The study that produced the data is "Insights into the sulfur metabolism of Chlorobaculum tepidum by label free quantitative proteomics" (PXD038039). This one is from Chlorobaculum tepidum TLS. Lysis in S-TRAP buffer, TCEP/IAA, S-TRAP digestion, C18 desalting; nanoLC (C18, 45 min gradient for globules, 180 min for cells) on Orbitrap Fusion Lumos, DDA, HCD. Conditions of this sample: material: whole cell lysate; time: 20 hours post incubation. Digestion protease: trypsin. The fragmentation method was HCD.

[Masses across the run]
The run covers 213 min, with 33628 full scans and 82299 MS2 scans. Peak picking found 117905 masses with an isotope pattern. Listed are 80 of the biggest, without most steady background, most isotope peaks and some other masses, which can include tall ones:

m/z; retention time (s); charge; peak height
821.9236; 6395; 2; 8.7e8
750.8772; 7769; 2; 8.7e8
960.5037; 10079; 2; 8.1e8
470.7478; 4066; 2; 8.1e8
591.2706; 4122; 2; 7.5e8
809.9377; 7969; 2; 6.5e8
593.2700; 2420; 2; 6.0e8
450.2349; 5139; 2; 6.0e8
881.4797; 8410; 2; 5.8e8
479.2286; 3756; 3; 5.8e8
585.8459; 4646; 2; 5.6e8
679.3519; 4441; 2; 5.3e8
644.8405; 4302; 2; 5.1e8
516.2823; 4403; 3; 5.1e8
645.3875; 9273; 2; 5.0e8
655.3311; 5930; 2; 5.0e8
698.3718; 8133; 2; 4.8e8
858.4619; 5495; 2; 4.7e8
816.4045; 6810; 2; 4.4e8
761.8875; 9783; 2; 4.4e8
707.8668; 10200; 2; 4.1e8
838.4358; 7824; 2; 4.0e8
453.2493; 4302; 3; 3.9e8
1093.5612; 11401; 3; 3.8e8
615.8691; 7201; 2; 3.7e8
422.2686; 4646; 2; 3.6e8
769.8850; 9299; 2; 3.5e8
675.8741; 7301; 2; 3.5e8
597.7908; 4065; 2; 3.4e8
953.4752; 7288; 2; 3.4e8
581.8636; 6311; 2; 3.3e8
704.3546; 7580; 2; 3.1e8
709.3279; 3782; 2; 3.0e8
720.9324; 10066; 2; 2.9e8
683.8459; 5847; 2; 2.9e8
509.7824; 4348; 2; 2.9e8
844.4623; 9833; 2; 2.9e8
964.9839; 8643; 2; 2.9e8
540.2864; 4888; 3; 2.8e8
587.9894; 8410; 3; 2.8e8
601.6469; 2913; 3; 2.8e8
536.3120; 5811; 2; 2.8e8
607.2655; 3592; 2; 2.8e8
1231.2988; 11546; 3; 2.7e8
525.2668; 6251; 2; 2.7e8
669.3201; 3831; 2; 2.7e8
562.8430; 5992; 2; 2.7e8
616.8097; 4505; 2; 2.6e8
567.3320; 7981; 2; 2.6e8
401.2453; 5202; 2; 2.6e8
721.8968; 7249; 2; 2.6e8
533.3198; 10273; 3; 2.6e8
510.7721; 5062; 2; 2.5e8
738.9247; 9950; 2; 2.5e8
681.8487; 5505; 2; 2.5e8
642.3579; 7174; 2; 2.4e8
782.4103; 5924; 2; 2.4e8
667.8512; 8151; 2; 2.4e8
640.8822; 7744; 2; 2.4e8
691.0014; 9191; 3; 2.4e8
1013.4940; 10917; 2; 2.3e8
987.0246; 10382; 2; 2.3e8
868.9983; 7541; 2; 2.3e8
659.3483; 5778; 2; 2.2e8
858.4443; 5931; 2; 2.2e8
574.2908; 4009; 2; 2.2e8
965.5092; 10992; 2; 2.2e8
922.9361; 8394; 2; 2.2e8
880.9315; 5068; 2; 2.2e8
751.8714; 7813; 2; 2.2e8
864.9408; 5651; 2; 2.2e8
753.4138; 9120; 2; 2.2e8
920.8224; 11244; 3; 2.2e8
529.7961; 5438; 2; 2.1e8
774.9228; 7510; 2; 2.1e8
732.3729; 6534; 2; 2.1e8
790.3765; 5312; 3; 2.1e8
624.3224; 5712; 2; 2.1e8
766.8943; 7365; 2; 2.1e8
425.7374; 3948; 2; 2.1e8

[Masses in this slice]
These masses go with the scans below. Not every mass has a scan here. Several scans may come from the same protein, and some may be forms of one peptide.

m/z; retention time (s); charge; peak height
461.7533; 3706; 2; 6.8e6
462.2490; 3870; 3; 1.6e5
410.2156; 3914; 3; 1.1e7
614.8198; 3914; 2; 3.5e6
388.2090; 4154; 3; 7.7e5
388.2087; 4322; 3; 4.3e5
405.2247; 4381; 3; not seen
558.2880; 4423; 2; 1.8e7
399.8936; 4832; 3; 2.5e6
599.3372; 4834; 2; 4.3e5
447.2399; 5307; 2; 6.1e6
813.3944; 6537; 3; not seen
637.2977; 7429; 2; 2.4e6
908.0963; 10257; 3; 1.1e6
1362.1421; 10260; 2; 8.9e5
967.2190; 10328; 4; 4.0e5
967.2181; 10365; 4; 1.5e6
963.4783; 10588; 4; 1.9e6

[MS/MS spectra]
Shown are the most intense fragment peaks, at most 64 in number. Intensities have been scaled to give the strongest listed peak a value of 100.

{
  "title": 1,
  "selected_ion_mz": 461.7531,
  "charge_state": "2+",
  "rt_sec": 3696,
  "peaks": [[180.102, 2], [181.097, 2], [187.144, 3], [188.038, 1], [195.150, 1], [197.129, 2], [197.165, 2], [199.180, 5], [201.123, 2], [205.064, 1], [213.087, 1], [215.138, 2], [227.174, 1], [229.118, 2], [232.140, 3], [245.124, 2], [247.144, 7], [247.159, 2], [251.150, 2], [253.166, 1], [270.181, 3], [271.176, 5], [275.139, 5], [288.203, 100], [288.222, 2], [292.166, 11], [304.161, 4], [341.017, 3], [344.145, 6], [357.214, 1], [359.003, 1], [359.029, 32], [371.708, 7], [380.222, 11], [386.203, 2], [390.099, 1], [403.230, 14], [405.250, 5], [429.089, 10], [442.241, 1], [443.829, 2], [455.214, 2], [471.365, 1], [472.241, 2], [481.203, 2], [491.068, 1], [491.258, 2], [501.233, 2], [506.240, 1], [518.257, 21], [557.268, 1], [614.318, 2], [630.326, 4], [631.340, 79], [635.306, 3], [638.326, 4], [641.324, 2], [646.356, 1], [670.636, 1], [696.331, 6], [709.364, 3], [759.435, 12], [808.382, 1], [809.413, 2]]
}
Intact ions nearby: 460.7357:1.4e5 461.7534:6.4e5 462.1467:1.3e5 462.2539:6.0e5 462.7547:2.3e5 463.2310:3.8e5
Sequence: YKIDDIR
Est. probability: 0.99
Protein: Phenylalanine--tRNA ligase alpha subunit (pheS, Q8KAM6)
Peak assignments:
288.203: y2
631.340: y5
518.257: y4
403.230: y3
759.435: y6
292.166: b2
380.222: y6++
371.708: y6-NH3++
344.145: internal IDD
275.139: b2-NH3
271.176: y2-NH3
405.250: b3
635.306: b5
201.123: internal ID-CO
614.318: y5-NH3
501.233: y4-NH3
472.241: internal KIDD
386.203: y3-NH3
229.118: internal ID
357.214: internal KID

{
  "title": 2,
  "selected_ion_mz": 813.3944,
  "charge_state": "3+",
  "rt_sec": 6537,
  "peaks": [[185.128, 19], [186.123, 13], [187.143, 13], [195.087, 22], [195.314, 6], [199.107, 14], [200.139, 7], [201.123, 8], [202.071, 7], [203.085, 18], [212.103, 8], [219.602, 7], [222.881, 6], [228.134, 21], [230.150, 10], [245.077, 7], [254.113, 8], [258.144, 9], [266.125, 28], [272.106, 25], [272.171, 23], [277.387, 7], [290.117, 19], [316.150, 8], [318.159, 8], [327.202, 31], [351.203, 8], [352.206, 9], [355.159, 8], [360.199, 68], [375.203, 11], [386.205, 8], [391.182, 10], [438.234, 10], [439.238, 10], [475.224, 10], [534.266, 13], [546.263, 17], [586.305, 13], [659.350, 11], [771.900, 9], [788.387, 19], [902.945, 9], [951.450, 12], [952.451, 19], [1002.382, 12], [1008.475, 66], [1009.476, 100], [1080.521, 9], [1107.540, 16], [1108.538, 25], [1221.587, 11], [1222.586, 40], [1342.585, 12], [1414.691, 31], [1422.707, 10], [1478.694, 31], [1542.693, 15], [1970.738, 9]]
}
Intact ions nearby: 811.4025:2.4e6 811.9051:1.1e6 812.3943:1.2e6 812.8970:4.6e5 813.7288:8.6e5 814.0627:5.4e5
Sequence: unidentified

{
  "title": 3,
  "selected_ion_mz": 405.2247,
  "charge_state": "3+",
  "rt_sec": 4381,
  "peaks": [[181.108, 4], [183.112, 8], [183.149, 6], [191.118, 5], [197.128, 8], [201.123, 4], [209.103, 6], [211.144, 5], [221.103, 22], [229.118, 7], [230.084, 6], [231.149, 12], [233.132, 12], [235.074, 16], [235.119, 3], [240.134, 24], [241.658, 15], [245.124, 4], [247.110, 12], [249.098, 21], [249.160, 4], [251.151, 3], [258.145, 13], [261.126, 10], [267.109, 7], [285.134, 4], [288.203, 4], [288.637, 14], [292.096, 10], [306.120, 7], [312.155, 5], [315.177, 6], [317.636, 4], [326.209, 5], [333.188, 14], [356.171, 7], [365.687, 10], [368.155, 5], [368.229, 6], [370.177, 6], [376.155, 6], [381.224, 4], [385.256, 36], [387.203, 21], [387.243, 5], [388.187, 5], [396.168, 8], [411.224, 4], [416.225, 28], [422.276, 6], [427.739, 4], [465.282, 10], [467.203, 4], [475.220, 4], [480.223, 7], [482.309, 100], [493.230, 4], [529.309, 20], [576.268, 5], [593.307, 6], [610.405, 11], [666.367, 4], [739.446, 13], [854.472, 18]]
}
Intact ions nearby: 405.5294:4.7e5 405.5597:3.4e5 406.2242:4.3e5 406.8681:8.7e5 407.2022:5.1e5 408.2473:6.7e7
Sequence: VM[+15.9949]LDEKPPIR
Est. probability: 0.99
Protein: Phenylalanine--tRNA ligase alpha subunit (pheS, Q8KAM6)
Peak assignments:
482.309: y4
385.256: y3
854.472: y7
241.658: y4++
739.446: y6
247.110: b2
610.405: y5
465.282: y4-NH3
183.112: b2-CH4SO
368.229: y3-NH3
376.155: internal M[+15.9949]LD
411.224: b4-CH4SO
427.739: y7++
288.203: y2
475.220: b4

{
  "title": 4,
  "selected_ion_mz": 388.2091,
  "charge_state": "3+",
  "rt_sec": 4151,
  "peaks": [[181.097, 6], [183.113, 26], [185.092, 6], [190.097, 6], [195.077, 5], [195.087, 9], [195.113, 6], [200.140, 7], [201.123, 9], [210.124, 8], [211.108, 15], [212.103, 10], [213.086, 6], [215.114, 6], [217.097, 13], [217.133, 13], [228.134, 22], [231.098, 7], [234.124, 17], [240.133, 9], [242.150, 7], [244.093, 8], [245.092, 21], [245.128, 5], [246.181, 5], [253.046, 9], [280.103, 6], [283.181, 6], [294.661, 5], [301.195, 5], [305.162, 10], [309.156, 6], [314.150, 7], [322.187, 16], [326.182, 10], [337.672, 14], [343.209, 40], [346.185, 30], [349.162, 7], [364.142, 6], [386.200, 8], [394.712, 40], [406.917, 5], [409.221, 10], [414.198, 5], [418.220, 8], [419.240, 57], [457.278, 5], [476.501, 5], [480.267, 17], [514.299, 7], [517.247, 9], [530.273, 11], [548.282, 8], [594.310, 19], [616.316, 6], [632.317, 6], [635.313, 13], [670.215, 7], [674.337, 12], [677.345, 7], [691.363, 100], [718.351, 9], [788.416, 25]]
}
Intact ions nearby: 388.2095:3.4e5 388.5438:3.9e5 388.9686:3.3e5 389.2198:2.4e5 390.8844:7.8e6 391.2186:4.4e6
Sequence: LNFPPNHPAR
Est. probability: 0.99
Protein: Phenylalanine--tRNA ligase alpha subunit (pheS, Q8KAM6)
Peak assignments:
691.363: y6
394.712: y7++
343.209: y3
346.185: y6++
788.416: y7
228.134: b2
594.310: y5
480.267: y4
211.108: b2-NH3
337.672: y6-NH3++
217.133: internal FP-CO
674.337: y6-NH3
212.103: internal PN
326.182: y3-NH3
210.124: b2-H2O
386.200: y7-NH3++
200.140: a2
349.162: internal PNH
309.156: internal PPN
195.113: internal PP
245.128: internal FP

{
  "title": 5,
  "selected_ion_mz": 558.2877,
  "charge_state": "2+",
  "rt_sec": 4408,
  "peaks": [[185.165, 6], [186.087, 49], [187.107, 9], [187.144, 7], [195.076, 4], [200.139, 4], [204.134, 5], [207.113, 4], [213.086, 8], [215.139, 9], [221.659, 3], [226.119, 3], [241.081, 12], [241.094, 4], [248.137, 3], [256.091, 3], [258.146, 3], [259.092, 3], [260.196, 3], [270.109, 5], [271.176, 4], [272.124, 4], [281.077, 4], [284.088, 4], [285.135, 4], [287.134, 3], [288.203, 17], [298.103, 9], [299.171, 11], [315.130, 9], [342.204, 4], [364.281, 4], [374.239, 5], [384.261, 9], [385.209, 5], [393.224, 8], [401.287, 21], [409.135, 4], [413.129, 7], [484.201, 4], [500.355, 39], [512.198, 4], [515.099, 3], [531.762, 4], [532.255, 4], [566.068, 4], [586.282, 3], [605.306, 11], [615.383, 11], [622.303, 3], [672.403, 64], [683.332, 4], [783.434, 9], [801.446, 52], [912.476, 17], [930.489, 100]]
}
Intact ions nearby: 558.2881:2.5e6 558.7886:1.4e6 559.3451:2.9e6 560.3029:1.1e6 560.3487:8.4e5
Sequence: GQEEGDVLLR
Est. probability: 0.99
Protein: Phenylalanine--tRNA ligase alpha subunit (pheS, Q8KAM6)
Peak assignments:
930.489: y8
672.403: y6
801.446: y7
186.087: b2
500.355: y4
401.287: y3
288.203: y2
912.476: y8-H2O
241.081: internal EE-H2O
615.383: y5
298.103: b3-NH3
315.130: b3
384.261: y3-NH3
783.434: y7-H2O
385.209: internal GDVL
272.124: internal GDV
271.176: y2-NH3
259.092: internal EE
287.134: a3

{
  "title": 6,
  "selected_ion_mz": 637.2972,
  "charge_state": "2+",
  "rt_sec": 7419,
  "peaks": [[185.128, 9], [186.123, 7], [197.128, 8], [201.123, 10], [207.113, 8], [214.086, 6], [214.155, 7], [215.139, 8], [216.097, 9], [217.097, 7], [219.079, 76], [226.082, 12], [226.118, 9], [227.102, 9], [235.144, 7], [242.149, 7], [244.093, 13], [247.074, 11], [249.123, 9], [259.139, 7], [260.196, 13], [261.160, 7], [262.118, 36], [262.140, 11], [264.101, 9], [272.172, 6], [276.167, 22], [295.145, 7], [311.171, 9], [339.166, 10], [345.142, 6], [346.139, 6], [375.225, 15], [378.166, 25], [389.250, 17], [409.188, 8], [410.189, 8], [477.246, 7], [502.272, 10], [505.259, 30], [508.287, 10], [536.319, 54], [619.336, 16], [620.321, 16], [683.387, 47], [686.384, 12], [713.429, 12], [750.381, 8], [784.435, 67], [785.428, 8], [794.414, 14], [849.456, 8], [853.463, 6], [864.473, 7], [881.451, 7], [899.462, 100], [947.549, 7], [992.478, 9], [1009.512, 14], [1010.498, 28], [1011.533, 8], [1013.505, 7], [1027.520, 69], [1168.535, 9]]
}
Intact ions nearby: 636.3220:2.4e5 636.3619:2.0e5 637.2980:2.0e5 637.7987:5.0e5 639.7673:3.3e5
Sequence: DMQDTFFITR
Est. probability: 0.99
Protein: Phenylalanine--tRNA ligase alpha subunit (pheS, Q8KAM6)
Peak assignments:
899.462: y7
219.079: a2
1027.520: y8
784.435: y6
536.319: y4
683.387: y5
505.259: y8-H2O++
1010.498: y8-NH3
276.167: y2
389.250: y3
1009.512: y8-H2O
244.093: internal QD
247.074: b2
216.097: internal QD-CO
249.123: internal TF
197.128: internal IT-H2O
215.139: internal IT
881.451: y7-H2O
259.139: y2-NH3
261.160: internal FI
295.145: internal FF
345.142: internal QDT

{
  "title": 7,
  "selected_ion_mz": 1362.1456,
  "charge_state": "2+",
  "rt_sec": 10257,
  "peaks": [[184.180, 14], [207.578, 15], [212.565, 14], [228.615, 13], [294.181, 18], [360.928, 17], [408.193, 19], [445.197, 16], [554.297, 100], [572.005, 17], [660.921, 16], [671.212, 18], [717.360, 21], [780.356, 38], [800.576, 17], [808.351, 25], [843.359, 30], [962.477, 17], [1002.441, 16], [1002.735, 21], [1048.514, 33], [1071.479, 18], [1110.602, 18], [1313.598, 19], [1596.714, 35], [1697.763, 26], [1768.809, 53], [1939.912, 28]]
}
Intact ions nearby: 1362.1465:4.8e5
Sequence: IFTAM[+15.9949]GFGIATGPELELDEYNFDR isolated at M+1
Est. probability: 0.90
Protein: Phenylalanine--tRNA ligase alpha subunit (pheS, Q8KAM6)
Peak assignments:
1768.809: y15
1596.714: y13
843.359: y6
1697.763: y14
1313.598: y10
1071.479: y8

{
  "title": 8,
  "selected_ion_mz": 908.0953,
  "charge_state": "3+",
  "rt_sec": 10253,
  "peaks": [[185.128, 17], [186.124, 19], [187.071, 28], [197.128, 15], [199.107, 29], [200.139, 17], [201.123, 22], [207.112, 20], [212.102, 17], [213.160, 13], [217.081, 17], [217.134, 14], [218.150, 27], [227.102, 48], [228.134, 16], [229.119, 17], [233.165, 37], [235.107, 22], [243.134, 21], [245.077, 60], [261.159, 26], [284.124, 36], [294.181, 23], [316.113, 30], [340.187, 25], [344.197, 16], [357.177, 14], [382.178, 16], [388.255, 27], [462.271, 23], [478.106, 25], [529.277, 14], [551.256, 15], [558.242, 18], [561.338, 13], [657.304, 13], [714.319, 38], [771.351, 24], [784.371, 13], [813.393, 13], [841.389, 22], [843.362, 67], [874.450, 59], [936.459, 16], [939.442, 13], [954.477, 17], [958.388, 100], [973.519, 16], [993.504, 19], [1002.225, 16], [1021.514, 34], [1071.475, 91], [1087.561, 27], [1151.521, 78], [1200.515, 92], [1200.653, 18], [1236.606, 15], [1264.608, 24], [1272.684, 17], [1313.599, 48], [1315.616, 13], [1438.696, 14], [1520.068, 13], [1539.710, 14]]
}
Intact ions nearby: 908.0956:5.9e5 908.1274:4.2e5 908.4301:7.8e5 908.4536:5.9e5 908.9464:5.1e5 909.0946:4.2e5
Sequence: IFTAM[+15.9949]GFGIATGPELELDEYNFDR
Est. probability: 0.99
Protein: Phenylalanine--tRNA ligase alpha subunit (pheS, Q8KAM6)
Peak assignments:
958.388: y7
1200.515: y9
1071.475: y8
843.362: y6
1313.599: y10
714.319: y5
233.165: a2
284.124: internal GPE
261.159: b2
340.187: internal PEL
841.389: b8
954.477: b9
936.459: b9-H2O
344.197: b3-H2O
551.256: y4
657.304: y10++
784.371: b7
813.393: a8

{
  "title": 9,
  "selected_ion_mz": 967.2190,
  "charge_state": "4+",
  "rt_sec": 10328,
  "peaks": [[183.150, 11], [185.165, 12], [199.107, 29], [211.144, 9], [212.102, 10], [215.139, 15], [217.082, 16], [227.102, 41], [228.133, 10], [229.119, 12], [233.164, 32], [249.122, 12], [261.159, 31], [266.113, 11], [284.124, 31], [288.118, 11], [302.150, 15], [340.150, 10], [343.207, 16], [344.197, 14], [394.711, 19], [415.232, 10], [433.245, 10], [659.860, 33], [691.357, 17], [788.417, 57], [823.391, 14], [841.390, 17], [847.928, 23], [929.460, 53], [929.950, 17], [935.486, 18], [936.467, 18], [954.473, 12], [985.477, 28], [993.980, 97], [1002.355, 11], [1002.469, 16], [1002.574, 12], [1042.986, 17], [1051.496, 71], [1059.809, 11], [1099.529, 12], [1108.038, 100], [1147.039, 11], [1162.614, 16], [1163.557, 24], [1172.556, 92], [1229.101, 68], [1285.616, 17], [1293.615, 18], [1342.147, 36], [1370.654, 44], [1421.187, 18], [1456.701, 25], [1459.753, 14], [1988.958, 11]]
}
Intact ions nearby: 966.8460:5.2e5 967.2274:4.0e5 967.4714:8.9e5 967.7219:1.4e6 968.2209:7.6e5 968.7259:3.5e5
Compared with scan 8, the neutral mass is about 1143.58 Da heavier. The peaks in common include scan 8's b2, b8 and b9. Moved by the same mass, divided by the ion's charge: that scan's y10++ to 1229.101 (y20++ here).
Sequence: IFTAM[+15.9949]GFGIATGPELELDEYNFDRLNFPPNHPAR
Est. probability: 0.99
Protein: Phenylalanine--tRNA ligase alpha subunit (pheS, Q8KAM6)
Peak assignments:
1108.038: y18++
993.980: y16++
1172.556: y19++
1051.496: y17++
1229.101: y20++
788.417: y7
929.460: y15++
1370.654: y23++
227.102: internal PE
1342.147: y22++
659.860: y11++
233.164: a2
261.159: b2
284.124: internal GPE
199.107: internal PE-CO
985.477: y16-NH3++
1456.701: y25++
1163.557: y19-H2O++
847.928: y14++
394.711: y7++
935.486: y8
1421.187: y24++
1293.615: y21++
936.467: b9-H2O
1042.986: y17-NH3++
691.357: y6
841.390: b8
343.207: y3
1162.614: y10
344.197: b3-H2O
954.473: b9
229.119: internal LD
1099.529: y18-NH3++
249.122: internal FT
266.113: internal GPE-H2O
433.245: b4
228.133: internal LN
212.102: internal PN
415.232: b4-H2O

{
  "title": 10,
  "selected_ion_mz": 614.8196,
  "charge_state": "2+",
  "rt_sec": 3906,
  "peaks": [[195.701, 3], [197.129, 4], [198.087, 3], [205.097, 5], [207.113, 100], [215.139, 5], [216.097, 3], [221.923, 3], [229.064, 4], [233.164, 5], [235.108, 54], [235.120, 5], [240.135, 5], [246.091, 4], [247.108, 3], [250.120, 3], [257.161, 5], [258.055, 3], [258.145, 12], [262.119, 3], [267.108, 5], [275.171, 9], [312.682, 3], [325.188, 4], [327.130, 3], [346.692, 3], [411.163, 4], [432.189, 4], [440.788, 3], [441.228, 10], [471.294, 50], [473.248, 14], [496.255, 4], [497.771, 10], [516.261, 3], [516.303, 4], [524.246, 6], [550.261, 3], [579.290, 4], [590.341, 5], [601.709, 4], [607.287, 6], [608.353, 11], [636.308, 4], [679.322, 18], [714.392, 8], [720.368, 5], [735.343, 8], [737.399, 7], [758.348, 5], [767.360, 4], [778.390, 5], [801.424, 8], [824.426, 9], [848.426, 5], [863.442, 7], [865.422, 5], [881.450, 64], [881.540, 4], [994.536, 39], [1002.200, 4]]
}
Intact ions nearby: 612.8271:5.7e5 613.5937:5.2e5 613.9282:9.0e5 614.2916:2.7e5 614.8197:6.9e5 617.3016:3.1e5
Sequence: SFLGSEHPVQK
Est. probability: 0.99
Protein: Phenylalanine--tRNA ligase alpha subunit (pheS, Q8KAM6)
Peak assignments:
207.113: a2
881.450: y8
235.108: b2
471.294: y4
994.536: y9
258.145: y2-NH3
608.353: y5
497.771: y9++
441.228: y8++
824.426: y7
275.171: y2
863.442: y8-H2O
737.399: y6
720.368: y6-NH3
257.161: y2-H2O
758.348: b7
267.108: internal EH
235.120: internal HP
325.188: internal PVQ
197.129: internal PV
411.163: internal GSEH

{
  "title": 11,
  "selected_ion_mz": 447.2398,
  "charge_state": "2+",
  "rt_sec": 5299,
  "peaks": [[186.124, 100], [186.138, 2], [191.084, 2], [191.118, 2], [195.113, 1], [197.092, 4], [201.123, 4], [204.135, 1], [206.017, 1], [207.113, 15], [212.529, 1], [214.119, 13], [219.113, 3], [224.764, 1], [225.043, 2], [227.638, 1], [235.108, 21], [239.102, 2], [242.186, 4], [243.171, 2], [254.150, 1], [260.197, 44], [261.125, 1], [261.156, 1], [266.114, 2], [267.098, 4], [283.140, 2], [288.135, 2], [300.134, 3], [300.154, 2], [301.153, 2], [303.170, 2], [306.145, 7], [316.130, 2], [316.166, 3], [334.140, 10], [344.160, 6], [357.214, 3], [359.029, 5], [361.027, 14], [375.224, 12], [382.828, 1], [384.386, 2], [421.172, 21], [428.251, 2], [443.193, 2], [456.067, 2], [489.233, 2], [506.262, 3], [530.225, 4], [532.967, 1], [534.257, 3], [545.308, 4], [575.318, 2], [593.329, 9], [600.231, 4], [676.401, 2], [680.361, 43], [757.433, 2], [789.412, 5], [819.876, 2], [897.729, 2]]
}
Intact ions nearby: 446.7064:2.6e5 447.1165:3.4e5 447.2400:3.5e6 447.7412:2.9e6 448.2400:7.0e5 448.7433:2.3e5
Sequence: NVSFADLK
Est. probability: 0.95
Protein: Phenylalanine--tRNA ligase alpha subunit (pheS, Q8KAM6)
Peak assignments:
186.124: a2
260.197: y2
680.361: y6
421.172: internal SFAD
235.108: internal SF
207.113: internal SF-CO
214.119: b2
375.224: y3
334.140: internal FAD
593.329: y5
306.145: internal SFA
197.092: b2-NH3
242.186: y2-H2O
219.113: internal FA
357.214: y3-H2O
428.251: y4-H2O
191.118: internal FA-CO
243.171: y2-NH3
288.135: internal SFA-H2O
300.154: internal ADL
283.140: b3-H2O
301.153: b3
575.318: y5-H2O

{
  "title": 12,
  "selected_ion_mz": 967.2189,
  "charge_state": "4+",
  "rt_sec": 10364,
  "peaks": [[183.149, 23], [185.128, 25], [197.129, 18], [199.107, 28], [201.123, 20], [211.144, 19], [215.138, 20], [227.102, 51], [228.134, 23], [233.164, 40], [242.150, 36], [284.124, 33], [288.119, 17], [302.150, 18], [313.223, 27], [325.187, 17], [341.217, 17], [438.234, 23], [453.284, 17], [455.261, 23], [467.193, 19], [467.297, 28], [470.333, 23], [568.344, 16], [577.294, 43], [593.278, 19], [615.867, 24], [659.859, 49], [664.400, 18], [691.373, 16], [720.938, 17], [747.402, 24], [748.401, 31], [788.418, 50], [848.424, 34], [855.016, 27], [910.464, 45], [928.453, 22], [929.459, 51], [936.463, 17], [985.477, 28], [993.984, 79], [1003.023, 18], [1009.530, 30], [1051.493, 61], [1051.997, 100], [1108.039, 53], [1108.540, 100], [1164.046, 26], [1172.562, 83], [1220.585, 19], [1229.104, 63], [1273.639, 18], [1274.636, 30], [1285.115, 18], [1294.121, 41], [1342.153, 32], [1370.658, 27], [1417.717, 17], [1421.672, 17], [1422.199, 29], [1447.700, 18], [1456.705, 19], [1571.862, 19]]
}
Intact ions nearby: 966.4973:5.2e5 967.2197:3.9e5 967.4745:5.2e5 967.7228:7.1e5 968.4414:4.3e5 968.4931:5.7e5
The same precursor as scan 9. Recurring here: that scan's y16++, y17++, y18++, y19++, y20++, y22++, y23++ and y25++.
Sequence: IFTAM[+15.9949]GFGIATGPELELDEYNFDRLNFPPNHPAR
Est. probability: 0.90
Protein: Phenylalanine--tRNA ligase alpha subunit (pheS, Q8KAM6)
Peak assignments:
1051.997: y17++ iso1
1108.540: y18++ iso1
1172.562: y19++
993.984: y16++
1229.104: y20++
1051.493: y17++
1108.039: y18++
929.459: y15++
227.102: internal PE
788.418: y7
659.859: y11++
233.164: a2
242.150: internal GIA
284.124: internal GPE
1342.153: y22++
199.107: internal PE-CO
985.477: y16-NH3++
1370.658: y23++
1164.046: y19-NH3++
185.128: internal IA
228.134: internal LN
1456.705: y25++
1220.585: y20-NH3++
467.193: internal FTAM[+15.9949]
1447.700: y25-H2O++
1285.115: y21-NH3++
936.463: b9-H2O

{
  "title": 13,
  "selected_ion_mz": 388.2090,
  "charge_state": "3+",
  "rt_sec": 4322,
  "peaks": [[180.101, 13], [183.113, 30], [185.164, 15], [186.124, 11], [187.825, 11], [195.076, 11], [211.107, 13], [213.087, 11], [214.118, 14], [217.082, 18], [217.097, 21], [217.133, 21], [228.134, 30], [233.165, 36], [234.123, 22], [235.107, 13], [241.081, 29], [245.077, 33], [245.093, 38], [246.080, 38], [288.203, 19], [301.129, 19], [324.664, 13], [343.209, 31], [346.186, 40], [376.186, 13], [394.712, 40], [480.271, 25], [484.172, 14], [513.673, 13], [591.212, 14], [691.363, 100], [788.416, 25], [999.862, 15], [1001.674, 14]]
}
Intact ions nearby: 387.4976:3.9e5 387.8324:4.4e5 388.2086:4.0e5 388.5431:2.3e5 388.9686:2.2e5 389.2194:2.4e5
Same precursor as scan 4, but 3 min later. Recurring here: scan 4's b2, y3, y4, y6, y6++, y7 and y7++.
Sequence: LNFPPNHPAR
Est. probability: 0.99
Protein: Phenylalanine--tRNA ligase alpha subunit (pheS, Q8KAM6)
Peak assignments:
691.363: y6
346.186: y6++
394.712: y7++
343.209: y3
228.134: b2
480.271: y4
788.416: y7
211.107: b2-NH3

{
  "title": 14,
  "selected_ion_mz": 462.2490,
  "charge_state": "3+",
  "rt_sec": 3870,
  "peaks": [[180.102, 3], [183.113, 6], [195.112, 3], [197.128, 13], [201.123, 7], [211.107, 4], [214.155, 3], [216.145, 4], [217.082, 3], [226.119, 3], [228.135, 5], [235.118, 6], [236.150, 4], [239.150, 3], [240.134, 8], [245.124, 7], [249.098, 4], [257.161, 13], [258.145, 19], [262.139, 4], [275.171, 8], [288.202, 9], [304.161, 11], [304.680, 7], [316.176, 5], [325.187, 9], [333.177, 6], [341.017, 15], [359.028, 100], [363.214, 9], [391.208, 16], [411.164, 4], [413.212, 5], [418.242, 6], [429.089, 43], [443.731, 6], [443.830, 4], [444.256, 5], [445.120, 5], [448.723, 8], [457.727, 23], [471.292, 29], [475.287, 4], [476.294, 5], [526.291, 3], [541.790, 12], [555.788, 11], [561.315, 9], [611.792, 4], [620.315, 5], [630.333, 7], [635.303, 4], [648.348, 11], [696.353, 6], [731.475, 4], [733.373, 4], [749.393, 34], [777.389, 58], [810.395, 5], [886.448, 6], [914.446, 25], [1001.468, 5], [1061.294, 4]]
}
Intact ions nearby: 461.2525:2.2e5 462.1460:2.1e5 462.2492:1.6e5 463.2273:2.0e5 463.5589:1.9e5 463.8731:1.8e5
Against scan 10, this peptide measures about 156.10 Da heavier. The peaks in common include that scan's y2 and y4. Shifted by that mass: that scan's b2 to 391.208 (b3 here), b7 to 914.446 (b8 here).
Sequence: RSFLGSEHPVQK
Est. probability: 0.99
Protein: Phenylalanine--tRNA ligase alpha subunit (pheS, Q8KAM6)
Peak assignments:
777.389: b7
749.393: a7
471.292: y4
914.446: b8
457.727: b8++
258.145: y2-NH3
391.208: b3
257.161: y2-H2O
555.788: b10++
648.348: b6
561.315: b5
325.187: internal PVQ
363.214: a3
448.723: b8-H2O++
275.171: y2
630.333: b6-H2O
304.680: y5++
886.448: a8
411.164: internal GSEH
236.150: y4++
216.145: a2

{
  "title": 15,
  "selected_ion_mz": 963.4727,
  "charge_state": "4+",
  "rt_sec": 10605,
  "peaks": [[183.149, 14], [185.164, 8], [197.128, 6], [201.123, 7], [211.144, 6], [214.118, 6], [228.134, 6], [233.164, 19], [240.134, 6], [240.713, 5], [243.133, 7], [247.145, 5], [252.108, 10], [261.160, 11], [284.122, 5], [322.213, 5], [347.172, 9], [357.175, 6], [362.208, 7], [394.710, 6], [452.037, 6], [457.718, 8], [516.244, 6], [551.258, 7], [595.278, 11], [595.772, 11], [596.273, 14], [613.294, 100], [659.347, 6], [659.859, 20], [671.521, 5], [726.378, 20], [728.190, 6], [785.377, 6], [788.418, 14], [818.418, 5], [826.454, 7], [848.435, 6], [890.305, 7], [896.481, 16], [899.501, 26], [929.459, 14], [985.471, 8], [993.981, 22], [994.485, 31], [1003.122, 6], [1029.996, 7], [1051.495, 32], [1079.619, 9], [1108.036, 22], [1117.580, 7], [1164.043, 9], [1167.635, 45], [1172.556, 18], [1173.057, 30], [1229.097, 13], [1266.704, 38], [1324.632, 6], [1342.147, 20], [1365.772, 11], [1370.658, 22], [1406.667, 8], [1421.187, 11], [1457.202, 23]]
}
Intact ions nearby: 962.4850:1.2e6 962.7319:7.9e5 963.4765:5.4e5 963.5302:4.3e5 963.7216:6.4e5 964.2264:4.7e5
Sequence: IFTAMGFGIATGPELELDEYNFDRLNFPPNHPAR isolated at M+1
Est. probability: 0.90
Protein: Phenylalanine--tRNA ligase alpha subunit (pheS, Q8KAM6)
Peak assignments:
1051.495: y17++
994.485: y16++ iso1
1173.057: y19++ iso1
1108.036: y18++
1370.658: y23++
993.981: y16++
1342.147: y22++
659.859: y11++
233.164: a2
1172.556: y19++
788.418: y7
929.459: y15++
1229.097: y20++
1421.187: y24++
261.160: b2
1164.043: y19-NH3++
985.471: y16-NH3++
362.208: b3
394.710: y7++
284.122: internal GPE

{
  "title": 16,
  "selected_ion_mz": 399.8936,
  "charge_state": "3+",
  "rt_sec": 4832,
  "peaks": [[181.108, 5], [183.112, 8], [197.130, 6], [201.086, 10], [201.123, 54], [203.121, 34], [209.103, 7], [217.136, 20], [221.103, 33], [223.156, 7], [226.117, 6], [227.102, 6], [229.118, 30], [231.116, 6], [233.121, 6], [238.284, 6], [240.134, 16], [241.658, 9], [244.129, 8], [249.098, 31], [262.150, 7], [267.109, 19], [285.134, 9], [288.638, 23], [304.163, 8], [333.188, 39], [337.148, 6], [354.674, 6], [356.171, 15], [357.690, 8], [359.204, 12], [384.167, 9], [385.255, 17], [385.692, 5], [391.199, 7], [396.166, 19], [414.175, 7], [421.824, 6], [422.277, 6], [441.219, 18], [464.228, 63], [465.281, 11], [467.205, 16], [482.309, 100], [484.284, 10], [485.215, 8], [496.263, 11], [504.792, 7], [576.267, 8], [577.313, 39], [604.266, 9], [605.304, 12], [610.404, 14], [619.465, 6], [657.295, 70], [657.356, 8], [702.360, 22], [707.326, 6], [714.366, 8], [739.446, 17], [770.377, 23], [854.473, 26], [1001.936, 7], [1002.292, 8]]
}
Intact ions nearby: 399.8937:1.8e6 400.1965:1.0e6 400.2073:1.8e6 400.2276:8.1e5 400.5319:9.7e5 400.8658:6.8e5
Against scan 3, this peptide measures about 15.99 Da lighter. Recurring here: scan 3's y3, y4, y4++, y5, y6 and y7. Shifted by that mass: that scan's b2 to 231.116.
Sequence: VMLDEKPPIR
Est. probability: 0.99
Protein: Phenylalanine--tRNA ligase alpha subunit (pheS, Q8KAM6)
Peak assignments:
482.309: y4
203.121: a2
854.473: y7
441.219: b4-H2O
385.255: y3
739.446: y6
610.404: y5
465.281: y4-NH3
484.284: y8++
241.658: y4++
231.116: b2
Looks chimeric with: EHFAHLMASR (3+, m/z 400.20): y2 262.150, b2 267.109, y3 333.188, b3 414.175, y4 464.228, b4 485.215, y5 577.313

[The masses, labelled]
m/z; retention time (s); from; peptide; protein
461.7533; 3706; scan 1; YKIDDIR; pheS
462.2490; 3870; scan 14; RSFLGSEHPVQK; pheS
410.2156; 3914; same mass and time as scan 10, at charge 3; SFLGSEHPVQK; pheS
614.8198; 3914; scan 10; SFLGSEHPVQK; pheS
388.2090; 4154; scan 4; LNFPPNHPAR; pheS
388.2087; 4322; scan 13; LNFPPNHPAR; pheS
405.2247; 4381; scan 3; VM[+15.9949]LDEKPPIR; pheS
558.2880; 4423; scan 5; GQEEGDVLLR; pheS
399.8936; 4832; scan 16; VMLDEKPPIR; pheS
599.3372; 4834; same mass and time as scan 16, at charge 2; VMLDEKPPIR; pheS
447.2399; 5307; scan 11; NVSFADLK; pheS
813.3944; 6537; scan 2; not assigned; -
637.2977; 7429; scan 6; DMQDTFFITR; pheS
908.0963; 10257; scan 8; IFTAM[+15.9949]GFGIATGPELELDEYNFDR; pheS
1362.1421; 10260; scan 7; IFTAM[+15.9949]GFGIATGPELELDEYNFDR isolated at M+1; pheS
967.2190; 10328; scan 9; IFTAM[+15.9949]GFGIATGPELELDEYNFDRLNFPPNHPAR; pheS
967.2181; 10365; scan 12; IFTAM[+15.9949]GFGIATGPELELDEYNFDRLNFPPNHPAR; pheS
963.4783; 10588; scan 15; IFTAMGFGIATGPELELDEYNFDRLNFPPNHPAR isolated at M+1; pheS

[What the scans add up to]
- Scans 1, 3, 4, 5, 6, 7, 8, 9, 10, 11, 12, 13, 14, 15 and 16: 10 peptides of Phenylalanine--tRNA ligase alpha subunit (pheS, Q8KAM6). These scans cover residues 96-107, 115-168, 178-187, 219-226 and 320-326 of its 341 residues.